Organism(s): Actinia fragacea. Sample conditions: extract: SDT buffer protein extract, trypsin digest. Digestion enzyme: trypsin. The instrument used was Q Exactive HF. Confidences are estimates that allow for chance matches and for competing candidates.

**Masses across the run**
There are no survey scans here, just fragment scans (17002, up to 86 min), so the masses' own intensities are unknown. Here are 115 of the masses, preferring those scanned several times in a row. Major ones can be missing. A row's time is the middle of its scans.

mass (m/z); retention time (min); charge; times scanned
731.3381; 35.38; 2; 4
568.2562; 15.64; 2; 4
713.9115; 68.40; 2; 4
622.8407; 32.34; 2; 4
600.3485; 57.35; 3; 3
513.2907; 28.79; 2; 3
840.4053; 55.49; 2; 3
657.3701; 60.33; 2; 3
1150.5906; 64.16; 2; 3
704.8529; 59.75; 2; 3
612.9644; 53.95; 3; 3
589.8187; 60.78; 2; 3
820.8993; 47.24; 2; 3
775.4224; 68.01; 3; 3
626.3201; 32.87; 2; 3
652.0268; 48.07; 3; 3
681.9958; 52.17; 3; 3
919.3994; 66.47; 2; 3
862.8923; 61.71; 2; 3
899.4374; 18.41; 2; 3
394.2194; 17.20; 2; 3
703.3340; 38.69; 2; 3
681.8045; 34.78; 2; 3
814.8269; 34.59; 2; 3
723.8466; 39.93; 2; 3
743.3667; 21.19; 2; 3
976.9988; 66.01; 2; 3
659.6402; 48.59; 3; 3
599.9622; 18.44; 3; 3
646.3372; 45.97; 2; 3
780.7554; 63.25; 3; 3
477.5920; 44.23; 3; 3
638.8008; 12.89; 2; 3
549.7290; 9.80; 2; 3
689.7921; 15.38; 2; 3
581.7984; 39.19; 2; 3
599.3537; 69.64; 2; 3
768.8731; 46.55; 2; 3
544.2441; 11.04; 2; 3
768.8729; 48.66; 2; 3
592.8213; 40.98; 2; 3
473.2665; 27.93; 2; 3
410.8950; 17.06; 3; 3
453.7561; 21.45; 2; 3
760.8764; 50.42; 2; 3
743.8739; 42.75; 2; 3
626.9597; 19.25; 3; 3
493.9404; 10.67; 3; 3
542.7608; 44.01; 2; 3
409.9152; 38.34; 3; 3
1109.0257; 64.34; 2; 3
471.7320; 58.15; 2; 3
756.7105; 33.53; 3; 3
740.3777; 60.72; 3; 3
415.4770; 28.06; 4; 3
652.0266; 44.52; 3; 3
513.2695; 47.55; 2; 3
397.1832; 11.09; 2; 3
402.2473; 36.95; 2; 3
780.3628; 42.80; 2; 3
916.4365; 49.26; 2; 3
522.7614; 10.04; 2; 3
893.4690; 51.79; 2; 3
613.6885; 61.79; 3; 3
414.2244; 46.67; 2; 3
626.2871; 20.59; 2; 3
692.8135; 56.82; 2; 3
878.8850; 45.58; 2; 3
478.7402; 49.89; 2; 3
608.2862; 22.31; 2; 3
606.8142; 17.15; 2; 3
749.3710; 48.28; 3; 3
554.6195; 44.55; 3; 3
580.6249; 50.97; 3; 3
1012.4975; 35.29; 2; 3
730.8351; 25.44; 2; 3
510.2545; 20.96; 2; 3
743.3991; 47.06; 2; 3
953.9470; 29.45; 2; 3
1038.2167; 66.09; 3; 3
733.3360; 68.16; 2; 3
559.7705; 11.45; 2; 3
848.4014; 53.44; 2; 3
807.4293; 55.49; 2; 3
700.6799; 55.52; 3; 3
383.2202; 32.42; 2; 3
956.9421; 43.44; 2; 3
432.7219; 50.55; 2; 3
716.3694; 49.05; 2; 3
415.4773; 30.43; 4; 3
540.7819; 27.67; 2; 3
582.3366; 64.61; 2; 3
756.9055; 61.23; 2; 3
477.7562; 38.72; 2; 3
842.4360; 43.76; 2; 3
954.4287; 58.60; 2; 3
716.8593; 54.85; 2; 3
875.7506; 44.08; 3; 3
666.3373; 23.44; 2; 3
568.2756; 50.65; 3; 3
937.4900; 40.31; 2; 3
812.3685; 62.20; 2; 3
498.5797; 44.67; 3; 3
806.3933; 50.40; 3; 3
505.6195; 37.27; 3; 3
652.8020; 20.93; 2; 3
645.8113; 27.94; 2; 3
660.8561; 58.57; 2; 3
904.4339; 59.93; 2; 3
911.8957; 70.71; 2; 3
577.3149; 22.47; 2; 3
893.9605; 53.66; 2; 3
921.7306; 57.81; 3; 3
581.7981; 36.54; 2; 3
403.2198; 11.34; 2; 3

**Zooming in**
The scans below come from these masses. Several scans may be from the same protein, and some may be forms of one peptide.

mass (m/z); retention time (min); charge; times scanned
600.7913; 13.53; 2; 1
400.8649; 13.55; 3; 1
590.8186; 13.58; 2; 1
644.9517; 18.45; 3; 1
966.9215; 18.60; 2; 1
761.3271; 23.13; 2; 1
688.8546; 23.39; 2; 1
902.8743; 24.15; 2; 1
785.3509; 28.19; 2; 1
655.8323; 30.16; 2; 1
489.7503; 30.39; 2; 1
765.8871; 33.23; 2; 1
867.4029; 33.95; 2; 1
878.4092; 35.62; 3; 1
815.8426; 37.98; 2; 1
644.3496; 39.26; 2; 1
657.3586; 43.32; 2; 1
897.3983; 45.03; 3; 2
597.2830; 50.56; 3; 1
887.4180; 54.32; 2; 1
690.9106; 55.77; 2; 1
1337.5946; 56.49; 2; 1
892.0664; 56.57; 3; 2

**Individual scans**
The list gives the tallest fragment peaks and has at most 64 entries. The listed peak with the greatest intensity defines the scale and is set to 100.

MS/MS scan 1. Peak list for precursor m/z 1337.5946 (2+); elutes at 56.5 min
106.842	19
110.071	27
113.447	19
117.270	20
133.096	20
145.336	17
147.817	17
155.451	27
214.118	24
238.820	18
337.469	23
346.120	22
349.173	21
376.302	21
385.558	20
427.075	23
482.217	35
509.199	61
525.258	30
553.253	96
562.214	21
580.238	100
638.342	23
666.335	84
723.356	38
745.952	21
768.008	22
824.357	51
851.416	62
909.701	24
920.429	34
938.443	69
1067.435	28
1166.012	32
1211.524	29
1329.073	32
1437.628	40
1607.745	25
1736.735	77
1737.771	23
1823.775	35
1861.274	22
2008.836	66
Top hit: NVMHALGQSPSDQEIQDMIAC[Carbamidomethyl]SDK
Confidence in the match: firm, 99%
From: Calmodulin-like isoform X1 (LOC116309065, A0A6P8J5S5, Actinia tenebrosa)
Marked peaks:
580.238,y5
553.253,b5
666.335,b6
1736.735,y15
938.443,b9
2008.836,y18
851.416,b8
509.199,y4
824.357,y7
1437.628,y12
723.356,b7
1823.775,y16
482.217,b4
920.429,b9-H2O
1329.073,precursor-NH3++
525.258,a5
1067.435,y9
110.071,imm(H)
1607.745,b15
214.118,b2
638.342,a6
349.173,y3

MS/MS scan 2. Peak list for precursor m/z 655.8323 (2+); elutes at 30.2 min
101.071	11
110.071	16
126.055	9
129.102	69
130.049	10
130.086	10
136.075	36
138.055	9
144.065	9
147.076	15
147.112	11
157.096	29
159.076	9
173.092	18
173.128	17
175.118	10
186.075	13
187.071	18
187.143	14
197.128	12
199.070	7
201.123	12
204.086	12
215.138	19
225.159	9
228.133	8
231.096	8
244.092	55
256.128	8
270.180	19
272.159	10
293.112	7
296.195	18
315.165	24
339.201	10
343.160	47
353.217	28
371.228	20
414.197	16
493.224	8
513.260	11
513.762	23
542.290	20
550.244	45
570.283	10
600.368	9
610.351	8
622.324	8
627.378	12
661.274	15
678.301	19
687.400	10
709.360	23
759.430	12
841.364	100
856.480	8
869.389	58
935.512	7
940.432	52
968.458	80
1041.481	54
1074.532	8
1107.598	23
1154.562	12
Top hit: GVLTVYQGGSSDK
Confidence in the match: firm, 99%
From: ATP synthase F(1) complex subunit delta, mitochondrial (LOC116294842, A0A6P8HT25, Actinia tenebrosa)
Marked peaks:
841.364,y8
129.102,a2
1041.481,y10
940.432,y9
550.244,y6
136.075,imm(Y)
157.096,b2
353.217,b4-H2O
371.228,b4
678.301,y7
270.180,b3
661.274,y7-NH3
1154.562,y11
101.071,imm(Q)
147.112,y1
130.086,y1-NH3
493.224,y5

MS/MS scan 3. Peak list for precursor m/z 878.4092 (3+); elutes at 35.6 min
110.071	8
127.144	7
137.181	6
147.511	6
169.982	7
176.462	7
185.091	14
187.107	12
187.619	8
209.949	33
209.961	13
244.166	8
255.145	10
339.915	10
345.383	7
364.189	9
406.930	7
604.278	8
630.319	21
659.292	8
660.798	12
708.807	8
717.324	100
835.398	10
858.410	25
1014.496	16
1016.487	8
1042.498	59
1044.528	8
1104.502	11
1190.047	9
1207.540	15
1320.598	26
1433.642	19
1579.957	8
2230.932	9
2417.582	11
Top hit: unknown

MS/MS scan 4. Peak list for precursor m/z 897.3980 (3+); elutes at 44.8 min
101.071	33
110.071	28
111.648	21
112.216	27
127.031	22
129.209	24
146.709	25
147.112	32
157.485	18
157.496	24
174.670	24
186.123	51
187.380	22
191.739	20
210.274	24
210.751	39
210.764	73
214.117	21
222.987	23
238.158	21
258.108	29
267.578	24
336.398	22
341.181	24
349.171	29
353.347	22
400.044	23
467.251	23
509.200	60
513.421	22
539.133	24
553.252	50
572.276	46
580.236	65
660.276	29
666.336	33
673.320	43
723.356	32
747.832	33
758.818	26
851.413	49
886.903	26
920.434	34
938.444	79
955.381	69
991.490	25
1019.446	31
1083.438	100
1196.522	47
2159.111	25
Relative to scan 1, this peptide measures about 16.00 Da heavier. Shared peaks include scan 1's b5, b6, b7, b8, b9, y3, y4 and y5. Moved by the same mass: scan 1's y9 to 1083.438.
Top hit: NVMHALGQSPSDQEIQDM[Oxidation]IAC[Carbamidomethyl]SDK
Confidence in the match: firm, 99%
From: Calmodulin-like isoform X1 (LOC116309065, A0A6P8J5S5, Actinia tenebrosa)
Marked peaks:
1083.438,y9
938.444,b9
955.381,y8
580.236,y5
509.200,y4
186.123,a2
553.252,b5
851.413,b8
1196.522,y10
920.434,b9-H2O
747.832,b14++
666.336,b6
101.071,imm(Q)
147.112,y1
723.356,b7
1019.446,y9-CH4SO
258.108,QE internal
349.171,y3
110.071,imm(H)
214.117,b2

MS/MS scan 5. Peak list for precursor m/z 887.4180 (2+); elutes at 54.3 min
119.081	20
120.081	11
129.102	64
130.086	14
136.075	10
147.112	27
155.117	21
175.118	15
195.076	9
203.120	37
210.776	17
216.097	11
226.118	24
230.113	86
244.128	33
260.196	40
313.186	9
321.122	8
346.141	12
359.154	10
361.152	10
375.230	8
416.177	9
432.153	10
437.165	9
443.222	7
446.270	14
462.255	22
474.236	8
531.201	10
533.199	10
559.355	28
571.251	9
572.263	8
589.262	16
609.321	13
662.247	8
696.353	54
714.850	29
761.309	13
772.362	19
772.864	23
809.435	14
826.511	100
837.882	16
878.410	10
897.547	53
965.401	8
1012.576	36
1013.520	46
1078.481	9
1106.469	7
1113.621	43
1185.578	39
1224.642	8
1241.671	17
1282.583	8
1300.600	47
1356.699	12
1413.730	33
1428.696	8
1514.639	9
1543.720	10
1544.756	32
Top hit: VMDKDGDGFISFSDLK
Confidence in the match: firm, 99%
From: Calmodulin-like isoform X1 (LOC116309065, A0A6P8J5S5, Actinia tenebrosa)
Marked peaks:
129.102,y1-H2O
696.353,y6
1300.600,y12
1013.520,y9
260.196,y2
1185.578,y11
203.120,a2
244.128,DK internal
714.850,y13++
147.112,y1
772.864,y14++ isotope
462.255,y4
772.362,y14++
589.262,b5
837.882,y15++
130.086,y1-NH3
809.435,y7
609.321,y5
761.309,b7
346.141,b3
120.081,imm(F)
359.154,DKD internal
1543.720,y14
878.410,precursor-H2O++
416.177,DKDG internal
1514.639,b14
1078.481,b10
571.251,b5-H2O
437.165,SFSD internal
474.236,b4
965.401,b9
1282.583,y12-H2O
1428.696,y13

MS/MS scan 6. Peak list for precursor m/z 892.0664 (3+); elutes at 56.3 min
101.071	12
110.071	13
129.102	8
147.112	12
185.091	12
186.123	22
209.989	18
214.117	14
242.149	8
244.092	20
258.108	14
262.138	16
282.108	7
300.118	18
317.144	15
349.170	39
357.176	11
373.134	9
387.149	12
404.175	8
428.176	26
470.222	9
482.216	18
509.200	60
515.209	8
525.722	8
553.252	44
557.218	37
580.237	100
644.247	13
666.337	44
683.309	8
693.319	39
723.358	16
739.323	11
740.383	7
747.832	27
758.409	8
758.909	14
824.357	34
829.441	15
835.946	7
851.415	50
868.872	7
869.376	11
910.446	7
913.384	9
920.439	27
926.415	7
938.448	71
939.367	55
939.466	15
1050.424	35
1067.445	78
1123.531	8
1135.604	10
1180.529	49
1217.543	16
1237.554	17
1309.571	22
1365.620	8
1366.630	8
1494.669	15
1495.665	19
The same neutral mass as scan 1, at another charge and at about the same time. The peaks in common include that scan's b7, b8, b9, y3, y4, y5, y7 and y9.
Top hit: NVMHALGQSPSDQEIQDMIAC[Carbamidomethyl]SDK
Confidence in the match: firm, 99%
From: Calmodulin-like isoform X1 (LOC116309065, A0A6P8J5S5, Actinia tenebrosa)
Marked peaks:
580.237,y5
1067.445,y9
938.448,b9
509.200,y4
851.415,b8
1180.529,y10
666.337,b6
553.252,b5
349.170,y3
693.319,y6
557.218,PSDQE internal
1050.424,y9-NH3
824.357,y7
920.439,b9-H2O
747.832,b14++
428.176,PSDQ internal
186.123,a2
1309.571,y11
244.092,DQ internal
1495.665,b14 isotope
300.118,PSD internal
482.216,b4
1237.554,b12
723.358,b7
262.138,y2
1494.669,b14
258.108,QE internal
214.117,b2
110.071,imm(H)
147.112,y1
185.091,SP internal
387.149,SPSD internal
101.071,imm(Q)
739.323,b14-NH3++
869.376,y15++ isotope
357.176,IQD internal
373.134,DQE internal
1366.630,b13 isotope
404.175,y7-NH3++
683.309,b13++
1365.620,b13
242.149,IQ internal
129.102,y1-H2O
868.872,y15++
282.108,y5-NH3++
910.446,a9

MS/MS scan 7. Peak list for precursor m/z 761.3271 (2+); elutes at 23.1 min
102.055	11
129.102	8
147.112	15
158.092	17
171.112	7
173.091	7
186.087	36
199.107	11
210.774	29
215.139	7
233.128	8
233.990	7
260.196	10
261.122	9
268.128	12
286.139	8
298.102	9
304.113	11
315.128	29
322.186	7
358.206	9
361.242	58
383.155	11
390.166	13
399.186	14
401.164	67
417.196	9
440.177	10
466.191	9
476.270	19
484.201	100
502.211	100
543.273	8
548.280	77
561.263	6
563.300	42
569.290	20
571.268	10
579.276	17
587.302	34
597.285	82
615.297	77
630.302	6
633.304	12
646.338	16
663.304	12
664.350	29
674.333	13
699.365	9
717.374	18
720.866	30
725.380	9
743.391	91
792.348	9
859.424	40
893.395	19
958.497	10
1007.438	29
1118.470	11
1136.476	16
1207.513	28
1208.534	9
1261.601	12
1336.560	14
Top hit: NAEAENTEDPEFR
Confidence in the match: firm, 99%
From: Vinculin (LOC116293823, A0A6P8HPZ5, Actinia tenebrosa)
Marked peaks:
548.280,y4
401.164,AEAE internal
186.087,b2
315.128,b3
1007.438,y8
1207.513,y10
893.395,y7
158.092,a2
1136.476,y9
1336.560,y11
663.304,y5
1118.470,y9-H2O
102.055,imm(E)
298.102,b3-NH3
792.348,y6
322.186,y2

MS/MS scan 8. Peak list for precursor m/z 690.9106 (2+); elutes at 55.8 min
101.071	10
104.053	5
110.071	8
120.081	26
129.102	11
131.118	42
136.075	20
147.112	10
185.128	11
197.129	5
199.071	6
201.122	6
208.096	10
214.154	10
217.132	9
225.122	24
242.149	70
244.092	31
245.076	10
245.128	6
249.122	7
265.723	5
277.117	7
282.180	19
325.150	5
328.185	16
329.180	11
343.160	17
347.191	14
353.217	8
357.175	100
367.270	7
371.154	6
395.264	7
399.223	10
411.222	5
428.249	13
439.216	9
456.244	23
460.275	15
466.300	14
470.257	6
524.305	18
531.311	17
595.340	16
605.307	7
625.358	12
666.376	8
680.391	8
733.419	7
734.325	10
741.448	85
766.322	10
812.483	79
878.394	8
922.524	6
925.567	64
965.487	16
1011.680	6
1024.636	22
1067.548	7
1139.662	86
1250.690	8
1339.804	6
Top hit: IQDVIAPLAIEAK
Confidence in the match: firm, 99%
From: Vinculin (LOC116293823, A0A6P8HPZ5, Actinia tenebrosa)
Marked peaks:
357.175,b3
1139.662,y11
741.448,y7
812.483,y8
242.149,b2
925.567,y9
244.092,QD internal
225.122,b2-NH3
456.244,b4
1024.636,y10
282.180,IAP internal
524.305,PLAIE internal
531.311,y5
343.160,QDV internal
328.185,DVI internal
595.340,PLAIEA internal
460.275,y4
347.191,y3
428.249,a4
625.358,y12-H2O++
185.128,IA internal
329.180,a3
129.102,y1-H2O
101.071,imm(Q)
214.154,a2
147.112,y1
399.223,DVIA internal
439.216,b4-NH3
1250.690,y12-NH3
353.217,APLA internal
395.264,IAPL internal
201.122,y2-NH3

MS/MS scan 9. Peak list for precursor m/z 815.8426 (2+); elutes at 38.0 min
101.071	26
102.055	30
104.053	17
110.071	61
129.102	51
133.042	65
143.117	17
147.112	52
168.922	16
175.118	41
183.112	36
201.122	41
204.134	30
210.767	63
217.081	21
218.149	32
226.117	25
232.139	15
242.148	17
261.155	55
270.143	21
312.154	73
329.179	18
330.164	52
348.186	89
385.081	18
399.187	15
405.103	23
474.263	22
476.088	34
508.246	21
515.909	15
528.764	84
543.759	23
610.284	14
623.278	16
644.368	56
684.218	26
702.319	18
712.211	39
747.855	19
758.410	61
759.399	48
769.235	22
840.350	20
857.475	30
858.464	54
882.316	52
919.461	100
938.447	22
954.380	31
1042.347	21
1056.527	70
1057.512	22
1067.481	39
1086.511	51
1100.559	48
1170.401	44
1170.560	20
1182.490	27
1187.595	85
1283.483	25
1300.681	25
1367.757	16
Top hit: C[Pyro-carbamidomethyl]DGC[Carbamidomethyl]VHGLC[Carbamidomethyl]QISGGK
Confidence in the match: fair, 70%
From: Neurogenic locus notch homolog protein 1-like (LOC116300379, A0A6P8IF13, Actinia tenebrosa), if the peptide is right
Marked peaks:
919.461,y9
348.186,y4
528.764,y10++
1056.527,y10
133.042,imm(C(cam))
110.071,imm(H)
261.155,y3
147.112,y1
882.316,b8
129.102,y1-H2O
1170.401,b10
712.211,b6
476.088,b4
204.134,y2
684.218,a6
101.071,imm(Q)
1283.483,b11
769.235,b7
1042.347,b9
329.179,QIS internal

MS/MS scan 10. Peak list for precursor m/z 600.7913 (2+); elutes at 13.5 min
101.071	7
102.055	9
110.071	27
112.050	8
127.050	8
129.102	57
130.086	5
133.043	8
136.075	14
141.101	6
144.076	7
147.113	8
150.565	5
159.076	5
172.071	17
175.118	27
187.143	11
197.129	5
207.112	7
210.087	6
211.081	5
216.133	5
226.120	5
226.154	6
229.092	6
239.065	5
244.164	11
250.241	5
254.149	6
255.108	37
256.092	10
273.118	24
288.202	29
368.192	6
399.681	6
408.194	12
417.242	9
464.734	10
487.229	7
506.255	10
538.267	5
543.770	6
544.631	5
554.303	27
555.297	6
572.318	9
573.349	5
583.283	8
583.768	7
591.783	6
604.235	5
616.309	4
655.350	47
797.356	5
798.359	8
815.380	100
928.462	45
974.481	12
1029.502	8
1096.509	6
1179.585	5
Top hit: NGTIC[Carbamidomethyl]THELR
Confidence in the match: firm, 99%
From: Calmodulin-like isoform X1 (LOC116309065, A0A6P8J5S5, Actinia tenebrosa)
Marked peaks:
815.380,y6
655.350,y5
928.462,y7
255.108,b3-H2O
288.202,y2
554.303,y4
175.118,y1
110.071,imm(H)
273.118,b3
172.071,b2
408.194,y6++
256.092,b3-NH3
506.255,y8-H2O++
464.734,y7++
417.242,y3
102.055,imm(E)
133.043,imm(C(cam))
798.359,y6-NH3
1029.502,y8
144.076,a2
368.192,b4-H2O
543.770,y9++
399.681,y6-NH3++
591.783,precursor-H2O++
159.076,GT internal

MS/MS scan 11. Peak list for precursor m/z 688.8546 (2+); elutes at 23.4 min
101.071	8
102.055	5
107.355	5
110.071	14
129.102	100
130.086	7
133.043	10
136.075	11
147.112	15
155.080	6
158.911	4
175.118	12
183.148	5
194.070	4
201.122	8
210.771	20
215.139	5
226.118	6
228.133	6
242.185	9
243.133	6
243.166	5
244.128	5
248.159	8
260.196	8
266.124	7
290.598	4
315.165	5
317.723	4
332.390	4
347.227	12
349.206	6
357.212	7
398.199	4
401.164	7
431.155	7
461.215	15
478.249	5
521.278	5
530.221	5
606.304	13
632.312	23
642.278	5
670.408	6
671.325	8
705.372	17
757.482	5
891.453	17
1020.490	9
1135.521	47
Top hit: LKDEWVQETTK
Confidence in the match: firm, 99%
From: Vinculin (LOC116293823, A0A6P8HPZ5, Actinia tenebrosa)
Marked peaks:
129.102,y1-H2O
1135.521,y9
632.312,y10++
891.453,y7
705.372,y6
147.112,y1
606.304,y5
242.185,b2
1020.490,y8
248.159,y2
101.071,imm(Q)
357.212,b3
130.086,y1-NH3
431.155,DEW internal
349.206,y3
530.221,DEWV internal
478.249,y4
102.055,imm(E)

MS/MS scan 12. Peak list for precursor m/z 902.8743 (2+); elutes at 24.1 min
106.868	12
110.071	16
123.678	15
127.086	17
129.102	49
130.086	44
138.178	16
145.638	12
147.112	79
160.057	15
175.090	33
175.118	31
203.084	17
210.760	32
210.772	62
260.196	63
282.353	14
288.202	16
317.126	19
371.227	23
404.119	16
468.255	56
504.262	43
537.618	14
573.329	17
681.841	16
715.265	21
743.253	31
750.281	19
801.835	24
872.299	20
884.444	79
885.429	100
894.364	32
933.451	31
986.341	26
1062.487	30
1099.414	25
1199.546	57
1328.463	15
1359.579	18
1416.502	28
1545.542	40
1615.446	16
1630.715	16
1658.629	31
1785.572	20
Top hit: AMNEC[Carbamidomethyl]HENLSDDELK
Confidence in the match: firm, 99%
From: Calmodulin-like isoform X1 (LOC116309065, A0A6P8J5S5, Actinia tenebrosa)
Marked peaks:
147.112,y1
260.196,y2
1199.546,y10
129.102,y1-H2O
130.086,y1-NH3
504.262,y4
1545.542,b13
175.090,a2
894.364,precursor-NH3++
933.451,y8
1658.629,b14
743.253,b6
1062.487,y9
1416.502,b12
986.341,b8
1099.414,b9
801.835,y13++
371.227,y3-H2O
715.265,a6
872.299,b7
317.126,b3
1359.579,y11
203.084,b2
404.119,NEC[Carbamidomethyl] internal
110.071,imm(H)

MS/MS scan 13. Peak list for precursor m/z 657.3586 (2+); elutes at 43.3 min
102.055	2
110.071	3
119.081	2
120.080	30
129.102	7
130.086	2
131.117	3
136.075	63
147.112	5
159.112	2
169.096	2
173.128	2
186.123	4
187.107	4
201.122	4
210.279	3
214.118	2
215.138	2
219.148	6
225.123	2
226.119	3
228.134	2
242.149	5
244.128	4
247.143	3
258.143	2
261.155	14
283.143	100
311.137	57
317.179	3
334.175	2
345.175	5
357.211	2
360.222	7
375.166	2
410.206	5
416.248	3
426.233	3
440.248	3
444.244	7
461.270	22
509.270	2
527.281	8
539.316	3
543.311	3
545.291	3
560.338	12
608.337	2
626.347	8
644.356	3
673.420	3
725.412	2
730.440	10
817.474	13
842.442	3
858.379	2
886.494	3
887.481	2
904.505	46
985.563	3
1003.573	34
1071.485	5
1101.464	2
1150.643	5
Top hit: YFVSSGIVTVNK
Confidence in the match: firm, 99%
From: ATP synthase F(1) complex subunit delta, mitochondrial (LOC116294842, A0A6P8HT25, Actinia tenebrosa)
Marked peaks:
283.143,a2
136.075,imm(Y)
311.137,b2
904.505,y9
1003.573,y10
120.080,imm(F)
461.270,y4
261.155,y2
817.474,y8
560.338,y5
730.440,y7
360.222,y3
129.102,y1-H2O
444.244,y4-NH3
219.148,FV-CO internal
345.175,SSGI internal
147.112,y1
1150.643,y11
410.206,b3
186.123,VN-CO internal
201.122,VT internal
187.107,VS internal
244.128,y2-NH3
985.563,y10-H2O
543.311,y5-NH3
673.420,y6
886.494,y9-H2O
247.143,FV internal
130.086,y1-NH3
258.143,SGI internal
334.175,FVS internal
173.128,VT-CO internal
169.096,VS-H2O internal
357.211,y7-NH3++
159.112,VS-CO internal
887.481,y9-NH3
214.118,VN internal

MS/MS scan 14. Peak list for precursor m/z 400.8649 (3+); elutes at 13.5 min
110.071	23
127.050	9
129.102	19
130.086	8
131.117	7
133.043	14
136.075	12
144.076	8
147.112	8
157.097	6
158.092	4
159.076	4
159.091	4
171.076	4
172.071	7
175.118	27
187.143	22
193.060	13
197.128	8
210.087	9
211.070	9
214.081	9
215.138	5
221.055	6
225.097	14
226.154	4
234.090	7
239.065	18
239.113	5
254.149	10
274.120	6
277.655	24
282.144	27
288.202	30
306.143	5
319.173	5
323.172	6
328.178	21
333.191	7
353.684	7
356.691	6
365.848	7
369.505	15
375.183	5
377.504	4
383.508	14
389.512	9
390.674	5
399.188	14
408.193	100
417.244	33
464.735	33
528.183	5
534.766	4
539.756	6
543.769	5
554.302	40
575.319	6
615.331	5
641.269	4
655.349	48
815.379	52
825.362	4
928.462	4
Same neutral mass as scan 10, in a different charge state and at about the same time. The peaks in common include scan 10's y3, y4, y5, y6, y6++, y7, y7++ and y9++.
Top hit: NGTIC[Carbamidomethyl]THELR
Confidence in the match: firm, 99%
From: Calmodulin-like isoform X1 (LOC116309065, A0A6P8J5S5, Actinia tenebrosa)
Marked peaks:
408.193,y6++
815.379,y6
655.349,y5
554.302,y4
464.735,y7++
417.244,y3
288.202,y2
175.118,y1
277.655,y4++
110.071,imm(H)
187.143,TI-CO internal
328.178,y5++
399.188,y6-H2O++
133.043,imm(C(cam))
144.076,a2
197.128,TI-H2O internal
172.071,b2
274.120,IC[Carbamidomethyl] internal
543.769,y9++
215.138,TI internal
319.173,y5-H2O++
528.183,C[Carbamidomethyl]THE internal
239.113,TH internal
159.076,GT internal
534.766,y9-H2O++
928.462,y7
158.092,y1-NH3

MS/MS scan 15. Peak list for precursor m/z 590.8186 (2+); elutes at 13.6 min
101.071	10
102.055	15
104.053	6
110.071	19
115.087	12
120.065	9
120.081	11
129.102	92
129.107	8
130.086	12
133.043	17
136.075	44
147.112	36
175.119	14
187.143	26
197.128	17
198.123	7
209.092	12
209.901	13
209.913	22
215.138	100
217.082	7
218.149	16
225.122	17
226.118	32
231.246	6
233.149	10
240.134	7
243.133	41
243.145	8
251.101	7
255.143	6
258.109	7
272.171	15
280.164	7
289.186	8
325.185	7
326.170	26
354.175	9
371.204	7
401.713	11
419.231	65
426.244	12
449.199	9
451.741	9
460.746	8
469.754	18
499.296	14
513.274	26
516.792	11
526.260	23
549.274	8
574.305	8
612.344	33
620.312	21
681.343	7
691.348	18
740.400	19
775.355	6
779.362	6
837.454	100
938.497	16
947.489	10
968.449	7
Top hit: ELTPQVSHAAK
Confidence in the match: firm, 99%
From: Vinculin (LOC116293823, A0A6P8HPZ5, Actinia tenebrosa)
Marked peaks:
837.454,y8
215.138,a2
129.102,y1-H2O
419.231,y8++
243.133,b2
147.112,y1
612.344,y6
226.118,PQ internal
513.274,y5
326.170,b3-H2O
620.312,PQVSHA internal
740.400,y7
110.071,imm(H)
469.754,y9++
225.122,b2-H2O
218.149,y2
938.497,y9
102.055,a1
130.086,y1-NH3
426.244,y4
101.071,imm(Q)
460.746,y9-H2O++
549.274,PQVSH internal
289.186,y3
325.185,PQV internal
198.123,PQ-CO internal

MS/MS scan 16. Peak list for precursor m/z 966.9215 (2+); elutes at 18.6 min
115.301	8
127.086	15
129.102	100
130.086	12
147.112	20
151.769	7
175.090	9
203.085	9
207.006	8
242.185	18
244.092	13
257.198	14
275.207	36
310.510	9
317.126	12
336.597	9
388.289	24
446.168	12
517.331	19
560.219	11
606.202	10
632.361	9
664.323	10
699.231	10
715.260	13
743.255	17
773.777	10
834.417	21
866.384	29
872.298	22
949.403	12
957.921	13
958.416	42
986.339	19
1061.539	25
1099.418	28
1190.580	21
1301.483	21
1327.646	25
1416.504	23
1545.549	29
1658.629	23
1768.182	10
Against scan 12, the neutral mass is about 128.09 Da heavier. Recurring here: that scan's b6, b7, b8, b9, b12, b13, b14 and y1. Shifted by that mass: scan 12's y2 to 388.289 (y3 here), y4 to 632.361 (y5 here), y8 to 1061.539 (y9 here), y9 to 1190.580 (y10 here), y10 to 1327.646 (y11 here).
Top hit: AMNEC[Carbamidomethyl]HENLSDDELKK
Confidence in the match: firm, 99%
From: Calmodulin-like isoform X1 (LOC116309065, A0A6P8J5S5, Actinia tenebrosa)
Marked peaks:
129.102,y1-H2O
958.416,precursor-NH3++
275.207,y2
1545.549,b13
1099.418,b9
1061.539,y9
1327.646,y11
388.289,y3
1416.504,b12
1658.629,b14
872.298,b7
834.417,y7
1190.580,y10
1301.483,b11
147.112,y1
517.331,y4
986.339,b8
242.185,LK internal
743.255,b6
257.198,y2-H2O
957.921,precursor-H2O++
244.092,NE internal
715.260,a6
446.168,b4
317.126,b3
130.086,y1-NH3
606.202,b5
664.323,y11++
632.361,y5
203.085,b2
175.090,a2

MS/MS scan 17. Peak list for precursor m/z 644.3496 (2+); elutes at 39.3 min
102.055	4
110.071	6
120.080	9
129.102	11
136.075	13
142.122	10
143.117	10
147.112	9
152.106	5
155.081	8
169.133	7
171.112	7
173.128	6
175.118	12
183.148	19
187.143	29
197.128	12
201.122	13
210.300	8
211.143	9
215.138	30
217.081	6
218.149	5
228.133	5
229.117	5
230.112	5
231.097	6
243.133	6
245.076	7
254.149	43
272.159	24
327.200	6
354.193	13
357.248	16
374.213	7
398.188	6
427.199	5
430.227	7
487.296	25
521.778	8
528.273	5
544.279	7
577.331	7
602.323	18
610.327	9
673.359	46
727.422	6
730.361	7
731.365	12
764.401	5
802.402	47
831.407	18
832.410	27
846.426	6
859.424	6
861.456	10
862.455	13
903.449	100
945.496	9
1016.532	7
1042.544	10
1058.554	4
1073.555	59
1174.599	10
Top hit: LTGLTEADLQAR
Confidence in the match: firm, 99%
From: Pericentriolar material 1 protein-like isoform X1 (LOC116292407, A0A6P8HI87, Actinia tenebrosa)
Marked peaks:
903.449,y8
1073.555,y10
802.402,y7
673.359,y6
254.149,b3-H2O
215.138,b2
187.143,a2
487.296,y4
272.159,b3
602.323,y5
201.122,DL-CO internal
175.118,y1
197.128,b2-H2O
1174.599,y11
143.117,GL-CO internal
1042.544,b10
1016.532,y9
171.112,GL internal
374.213,y3
231.097,TE internal
229.117,DL internal
528.273,y10-H2O++
102.055,imm(E)

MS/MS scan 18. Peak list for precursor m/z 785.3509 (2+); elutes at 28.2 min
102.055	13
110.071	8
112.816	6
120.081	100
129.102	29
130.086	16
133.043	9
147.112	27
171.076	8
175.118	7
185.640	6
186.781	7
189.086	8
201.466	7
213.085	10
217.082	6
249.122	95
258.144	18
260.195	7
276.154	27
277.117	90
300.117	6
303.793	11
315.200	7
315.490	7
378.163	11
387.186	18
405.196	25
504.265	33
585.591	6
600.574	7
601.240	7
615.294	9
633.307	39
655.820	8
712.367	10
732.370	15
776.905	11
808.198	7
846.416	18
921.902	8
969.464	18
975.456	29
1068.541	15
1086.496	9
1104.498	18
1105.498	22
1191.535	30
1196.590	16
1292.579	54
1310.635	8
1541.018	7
Top hit: no confident match

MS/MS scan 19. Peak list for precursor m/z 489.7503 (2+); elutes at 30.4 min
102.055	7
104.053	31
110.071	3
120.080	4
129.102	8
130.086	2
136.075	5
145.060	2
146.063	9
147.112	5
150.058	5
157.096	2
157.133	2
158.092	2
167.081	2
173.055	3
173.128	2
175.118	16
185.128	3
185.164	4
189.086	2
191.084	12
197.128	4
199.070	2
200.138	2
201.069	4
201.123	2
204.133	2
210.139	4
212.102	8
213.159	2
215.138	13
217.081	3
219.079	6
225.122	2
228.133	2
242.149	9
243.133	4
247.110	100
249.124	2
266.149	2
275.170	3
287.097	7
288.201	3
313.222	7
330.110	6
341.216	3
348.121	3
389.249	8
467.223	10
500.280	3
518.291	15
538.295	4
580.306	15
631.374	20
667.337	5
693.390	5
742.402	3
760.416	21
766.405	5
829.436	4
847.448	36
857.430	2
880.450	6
Top hit: MSELETLR
Confidence in the match: firm, 99%
From: Vinculin (LOC116293823, A0A6P8HPZ5, Actinia tenebrosa)
Marked peaks:
847.448,y7
104.053,imm(M)
760.416,y6
631.374,y5
175.118,y1
518.291,y4
191.084,a2
389.249,y3
102.055,imm(E)
219.079,b2
330.110,b3-H2O
201.069,b2-H2O
829.436,y7-H2O
742.402,y6-H2O
288.201,y2
348.121,b3
500.280,y4-H2O
158.092,y1-NH3

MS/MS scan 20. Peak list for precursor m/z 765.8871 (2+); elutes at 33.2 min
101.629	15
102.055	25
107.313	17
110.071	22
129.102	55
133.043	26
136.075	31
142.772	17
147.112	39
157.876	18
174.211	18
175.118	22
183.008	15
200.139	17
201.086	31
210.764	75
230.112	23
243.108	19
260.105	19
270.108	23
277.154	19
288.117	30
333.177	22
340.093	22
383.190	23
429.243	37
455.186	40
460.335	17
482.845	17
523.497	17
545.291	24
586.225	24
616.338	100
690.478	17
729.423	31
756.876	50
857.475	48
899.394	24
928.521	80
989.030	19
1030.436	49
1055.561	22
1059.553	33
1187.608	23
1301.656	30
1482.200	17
Top hit: QTNQMAQLPVGTSR
Confidence in the match: firm, 99%
From: Pericentriolar material 1 protein-like isoform X1 (LOC116292407, A0A6P8HI87, Actinia tenebrosa)
Marked peaks:
616.338,y6
928.521,y9
756.876,precursor-H2O++
857.475,y8
455.186,b4-NH3
429.243,y8++
1059.553,y10
729.423,y7
1301.656,y12
586.225,b5-NH3
1187.608,y11
230.112,b2
175.118,y1

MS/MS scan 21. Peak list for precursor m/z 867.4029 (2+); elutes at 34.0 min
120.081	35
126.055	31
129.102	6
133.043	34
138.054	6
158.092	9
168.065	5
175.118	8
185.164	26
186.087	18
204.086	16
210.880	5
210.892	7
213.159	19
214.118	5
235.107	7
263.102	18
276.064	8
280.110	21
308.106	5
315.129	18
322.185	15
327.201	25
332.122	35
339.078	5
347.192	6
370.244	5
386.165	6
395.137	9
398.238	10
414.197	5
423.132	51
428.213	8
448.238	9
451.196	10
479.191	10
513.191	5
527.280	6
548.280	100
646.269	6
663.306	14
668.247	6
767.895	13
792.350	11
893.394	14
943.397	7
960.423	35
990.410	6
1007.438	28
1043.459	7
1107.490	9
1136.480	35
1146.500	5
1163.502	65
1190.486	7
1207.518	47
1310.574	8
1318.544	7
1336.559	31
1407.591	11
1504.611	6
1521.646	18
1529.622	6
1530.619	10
Relative to scan 7, the neutral mass is about 212.15 Da heavier. Shared peaks include that scan's y4, y5, y6, y7, y8, y9, y10 and y11. Shifted by that mass: that scan's b2 to 398.238 (b4 here), b3 to 527.280 (b5 here).
Top hit: LVNAEAENTEDPEFR
Confidence in the match: firm, 99%
From: Vinculin (LOC116293823, A0A6P8HPZ5, Actinia tenebrosa)
Marked peaks:
548.280,y4
1207.518,y10
120.081,imm(F)
1136.480,y9
1336.559,y11
1007.438,y8
185.164,a2
327.201,b3
213.159,b2
1521.646,y13
315.129,NAE internal
186.087,NA internal
322.185,y2
893.394,y7
663.306,y5
1407.591,y12
792.350,y6
398.238,b4
158.092,y1-NH3
175.118,y1
1190.486,y10-NH3
1318.544,y11-H2O
990.410,y8-NH3
1504.611,y13-NH3
386.165,NAEA internal
527.280,b5
370.244,a4
214.118,VN internal
414.197,VNAE internal

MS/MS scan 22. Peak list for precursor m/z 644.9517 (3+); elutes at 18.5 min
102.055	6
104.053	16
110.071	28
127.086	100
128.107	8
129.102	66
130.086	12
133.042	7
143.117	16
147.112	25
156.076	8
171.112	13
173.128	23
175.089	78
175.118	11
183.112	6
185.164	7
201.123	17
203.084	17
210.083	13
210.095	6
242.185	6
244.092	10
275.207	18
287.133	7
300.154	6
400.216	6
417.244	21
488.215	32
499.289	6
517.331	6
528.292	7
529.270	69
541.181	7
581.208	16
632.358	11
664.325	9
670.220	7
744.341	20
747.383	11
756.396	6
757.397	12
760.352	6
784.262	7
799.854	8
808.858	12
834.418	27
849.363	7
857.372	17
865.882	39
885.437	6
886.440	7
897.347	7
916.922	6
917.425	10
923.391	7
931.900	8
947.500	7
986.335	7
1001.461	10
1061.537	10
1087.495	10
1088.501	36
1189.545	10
Same neutral mass as scan 16, at another charge and at about the same time. Recurring here: scan 16's b8, y1, y2, y4, y5, y7, y9 and y11++.
Top hit: AMNEC[Carbamidomethyl]HENLSDDELKK
Confidence in the match: firm, 99%
From: Calmodulin-like isoform X1 (LOC116309065, A0A6P8J5S5, Actinia tenebrosa)
Marked peaks:
175.089,a2
129.102,y1-H2O
865.882,y14++
110.071,imm(H)
834.418,y7
147.112,y1
744.341,y12++
275.207,y2
857.372,y14-NH3++
203.084,b2
104.053,imm(M)
130.086,y1-NH3
808.858,y13++
747.383,y6
632.358,y5
1061.537,y9
664.325,y11++
799.854,y13-H2O++
947.500,y8
541.181,NEC[Carbamidomethyl]H internal
133.042,imm(C(cam))
986.335,b8
102.055,imm(E)
517.331,y4

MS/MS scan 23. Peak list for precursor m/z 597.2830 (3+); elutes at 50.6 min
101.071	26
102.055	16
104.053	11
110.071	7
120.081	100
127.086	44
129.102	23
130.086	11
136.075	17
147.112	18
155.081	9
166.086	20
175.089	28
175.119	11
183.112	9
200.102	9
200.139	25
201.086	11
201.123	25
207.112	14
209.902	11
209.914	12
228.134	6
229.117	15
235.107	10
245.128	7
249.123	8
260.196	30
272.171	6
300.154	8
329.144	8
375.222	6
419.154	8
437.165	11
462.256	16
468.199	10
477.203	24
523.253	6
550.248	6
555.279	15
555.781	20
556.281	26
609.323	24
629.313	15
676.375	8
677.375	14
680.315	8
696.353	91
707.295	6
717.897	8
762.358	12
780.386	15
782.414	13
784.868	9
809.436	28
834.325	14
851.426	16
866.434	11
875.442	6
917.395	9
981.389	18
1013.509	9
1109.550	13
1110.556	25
Against scan 5, the neutral mass is about 16.01 Da heavier. The peaks in common include scan 5's y1, y2, y4, y5, y6 and y7. Moved by the same mass: scan 5's b9 to 981.389.
Top hit: VM[Oxidation]DKDGDGFISFSDLK
Confidence in the match: firm, 99%
From: Calmodulin-like isoform X1 (LOC116309065, A0A6P8J5S5, Actinia tenebrosa)
Marked peaks:
120.081,imm(F)
696.353,y6
260.196,y2
809.436,y7
609.323,y5
129.102,y1-H2O
981.389,b9
147.112,y1
462.256,y4
834.325,b8
104.053,imm(M)
437.165,SFSD internal
130.086,y1-NH3
183.112,b2-CH4SO
917.395,b9-CH4SO
375.222,y3

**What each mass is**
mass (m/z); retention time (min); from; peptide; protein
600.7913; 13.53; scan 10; NGTIC[Carbamidomethyl]THELR; Calmodulin-like isoform X1 (A0A6P8J5S5)
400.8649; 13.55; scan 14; NGTIC[Carbamidomethyl]THELR; Calmodulin-like isoform X1 (A0A6P8J5S5)
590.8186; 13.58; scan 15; ELTPQVSHAAK; Vinculin (A0A6P8HPZ5)
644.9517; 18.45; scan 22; AMNEC[Carbamidomethyl]HENLSDDELKK; Calmodulin-like isoform X1 (A0A6P8J5S5)
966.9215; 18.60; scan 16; AMNEC[Carbamidomethyl]HENLSDDELKK; Calmodulin-like isoform X1 (A0A6P8J5S5)
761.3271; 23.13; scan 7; NAEAENTEDPEFR; Vinculin (A0A6P8HPZ5)
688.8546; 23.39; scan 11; LKDEWVQETTK; Vinculin (A0A6P8HPZ5)
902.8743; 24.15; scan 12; AMNEC[Carbamidomethyl]HENLSDDELK; Calmodulin-like isoform X1 (A0A6P8J5S5)
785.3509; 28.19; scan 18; not assigned; -
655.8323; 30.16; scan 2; GVLTVYQGGSSDK; ATP synthase F(1) complex subunit delta, mitochondrial (A0A6P8HT25)
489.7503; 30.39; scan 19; MSELETLR; Vinculin (A0A6P8HPZ5)
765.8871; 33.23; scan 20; QTNQMAQLPVGTSR; Pericentriolar material 1 protein-like isoform X1 (A0A6P8HI87)
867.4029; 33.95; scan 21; LVNAEAENTEDPEFR; Vinculin (A0A6P8HPZ5)
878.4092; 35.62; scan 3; not assigned; -
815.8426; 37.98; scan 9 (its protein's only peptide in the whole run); C[Pyro-carbamidomethyl]DGC[Carbamidomethyl]VHGLC[Carbamidomethyl]QISGGK (uncertain); Neurogenic locus notch homolog protein 1-like (A0A6P8IF13), if the peptide is right (rests on one peptide)
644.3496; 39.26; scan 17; LTGLTEADLQAR; Pericentriolar material 1 protein-like isoform X1 (A0A6P8HI87)
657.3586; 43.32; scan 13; YFVSSGIVTVNK; ATP synthase F(1) complex subunit delta, mitochondrial (A0A6P8HT25)
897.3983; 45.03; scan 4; NVMHALGQSPSDQEIQDM[Oxidation]IAC[Carbamidomethyl]SDK; Calmodulin-like isoform X1 (A0A6P8J5S5)
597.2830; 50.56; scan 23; VM[Oxidation]DKDGDGFISFSDLK; Calmodulin-like isoform X1 (A0A6P8J5S5)
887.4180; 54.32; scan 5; VMDKDGDGFISFSDLK; Calmodulin-like isoform X1 (A0A6P8J5S5)
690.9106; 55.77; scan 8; IQDVIAPLAIEAK; Vinculin (A0A6P8HPZ5)
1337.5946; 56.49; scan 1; NVMHALGQSPSDQEIQDMIAC[Carbamidomethyl]SDK; Calmodulin-like isoform X1 (A0A6P8J5S5)
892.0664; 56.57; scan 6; NVMHALGQSPSDQEIQDMIAC[Carbamidomethyl]SDK; Calmodulin-like isoform X1 (A0A6P8J5S5)

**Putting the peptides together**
- Scans 1, 4, 5, 6, 10, 12, 14, 16, 22 and 23: 5 peptides of Calmodulin-like isoform X1 (LOC116309065, A0A6P8J5S5, Actinia tenebrosa). These scans cover residues 62-95, 127-142 and 144-159 of its 185 residues.
- Scans 2 and 13: 2 peptides of ATP synthase F(1) complex subunit delta, mitochondrial (LOC116294842, A0A6P8HT25, Actinia tenebrosa). These scans cover residues 80-104 of its 165 residues.
- Scans 7, 8, 11, 15, 19 and 21: 6 peptides of Vinculin (LOC116293823, A0A6P8HPZ5, Actinia tenebrosa). These scans cover residues 328-335, 560-570, 588-598, 656-670 and 680-692 of its 970 residues.
- Scans 17 and 20: 2 peptides of Pericentriolar material 1 protein-like isoform X1 (LOC116292407, A0A6P8HI87, Actinia tenebrosa). These scans cover residues 672-685 and 2198-2209 of its 2258 residues.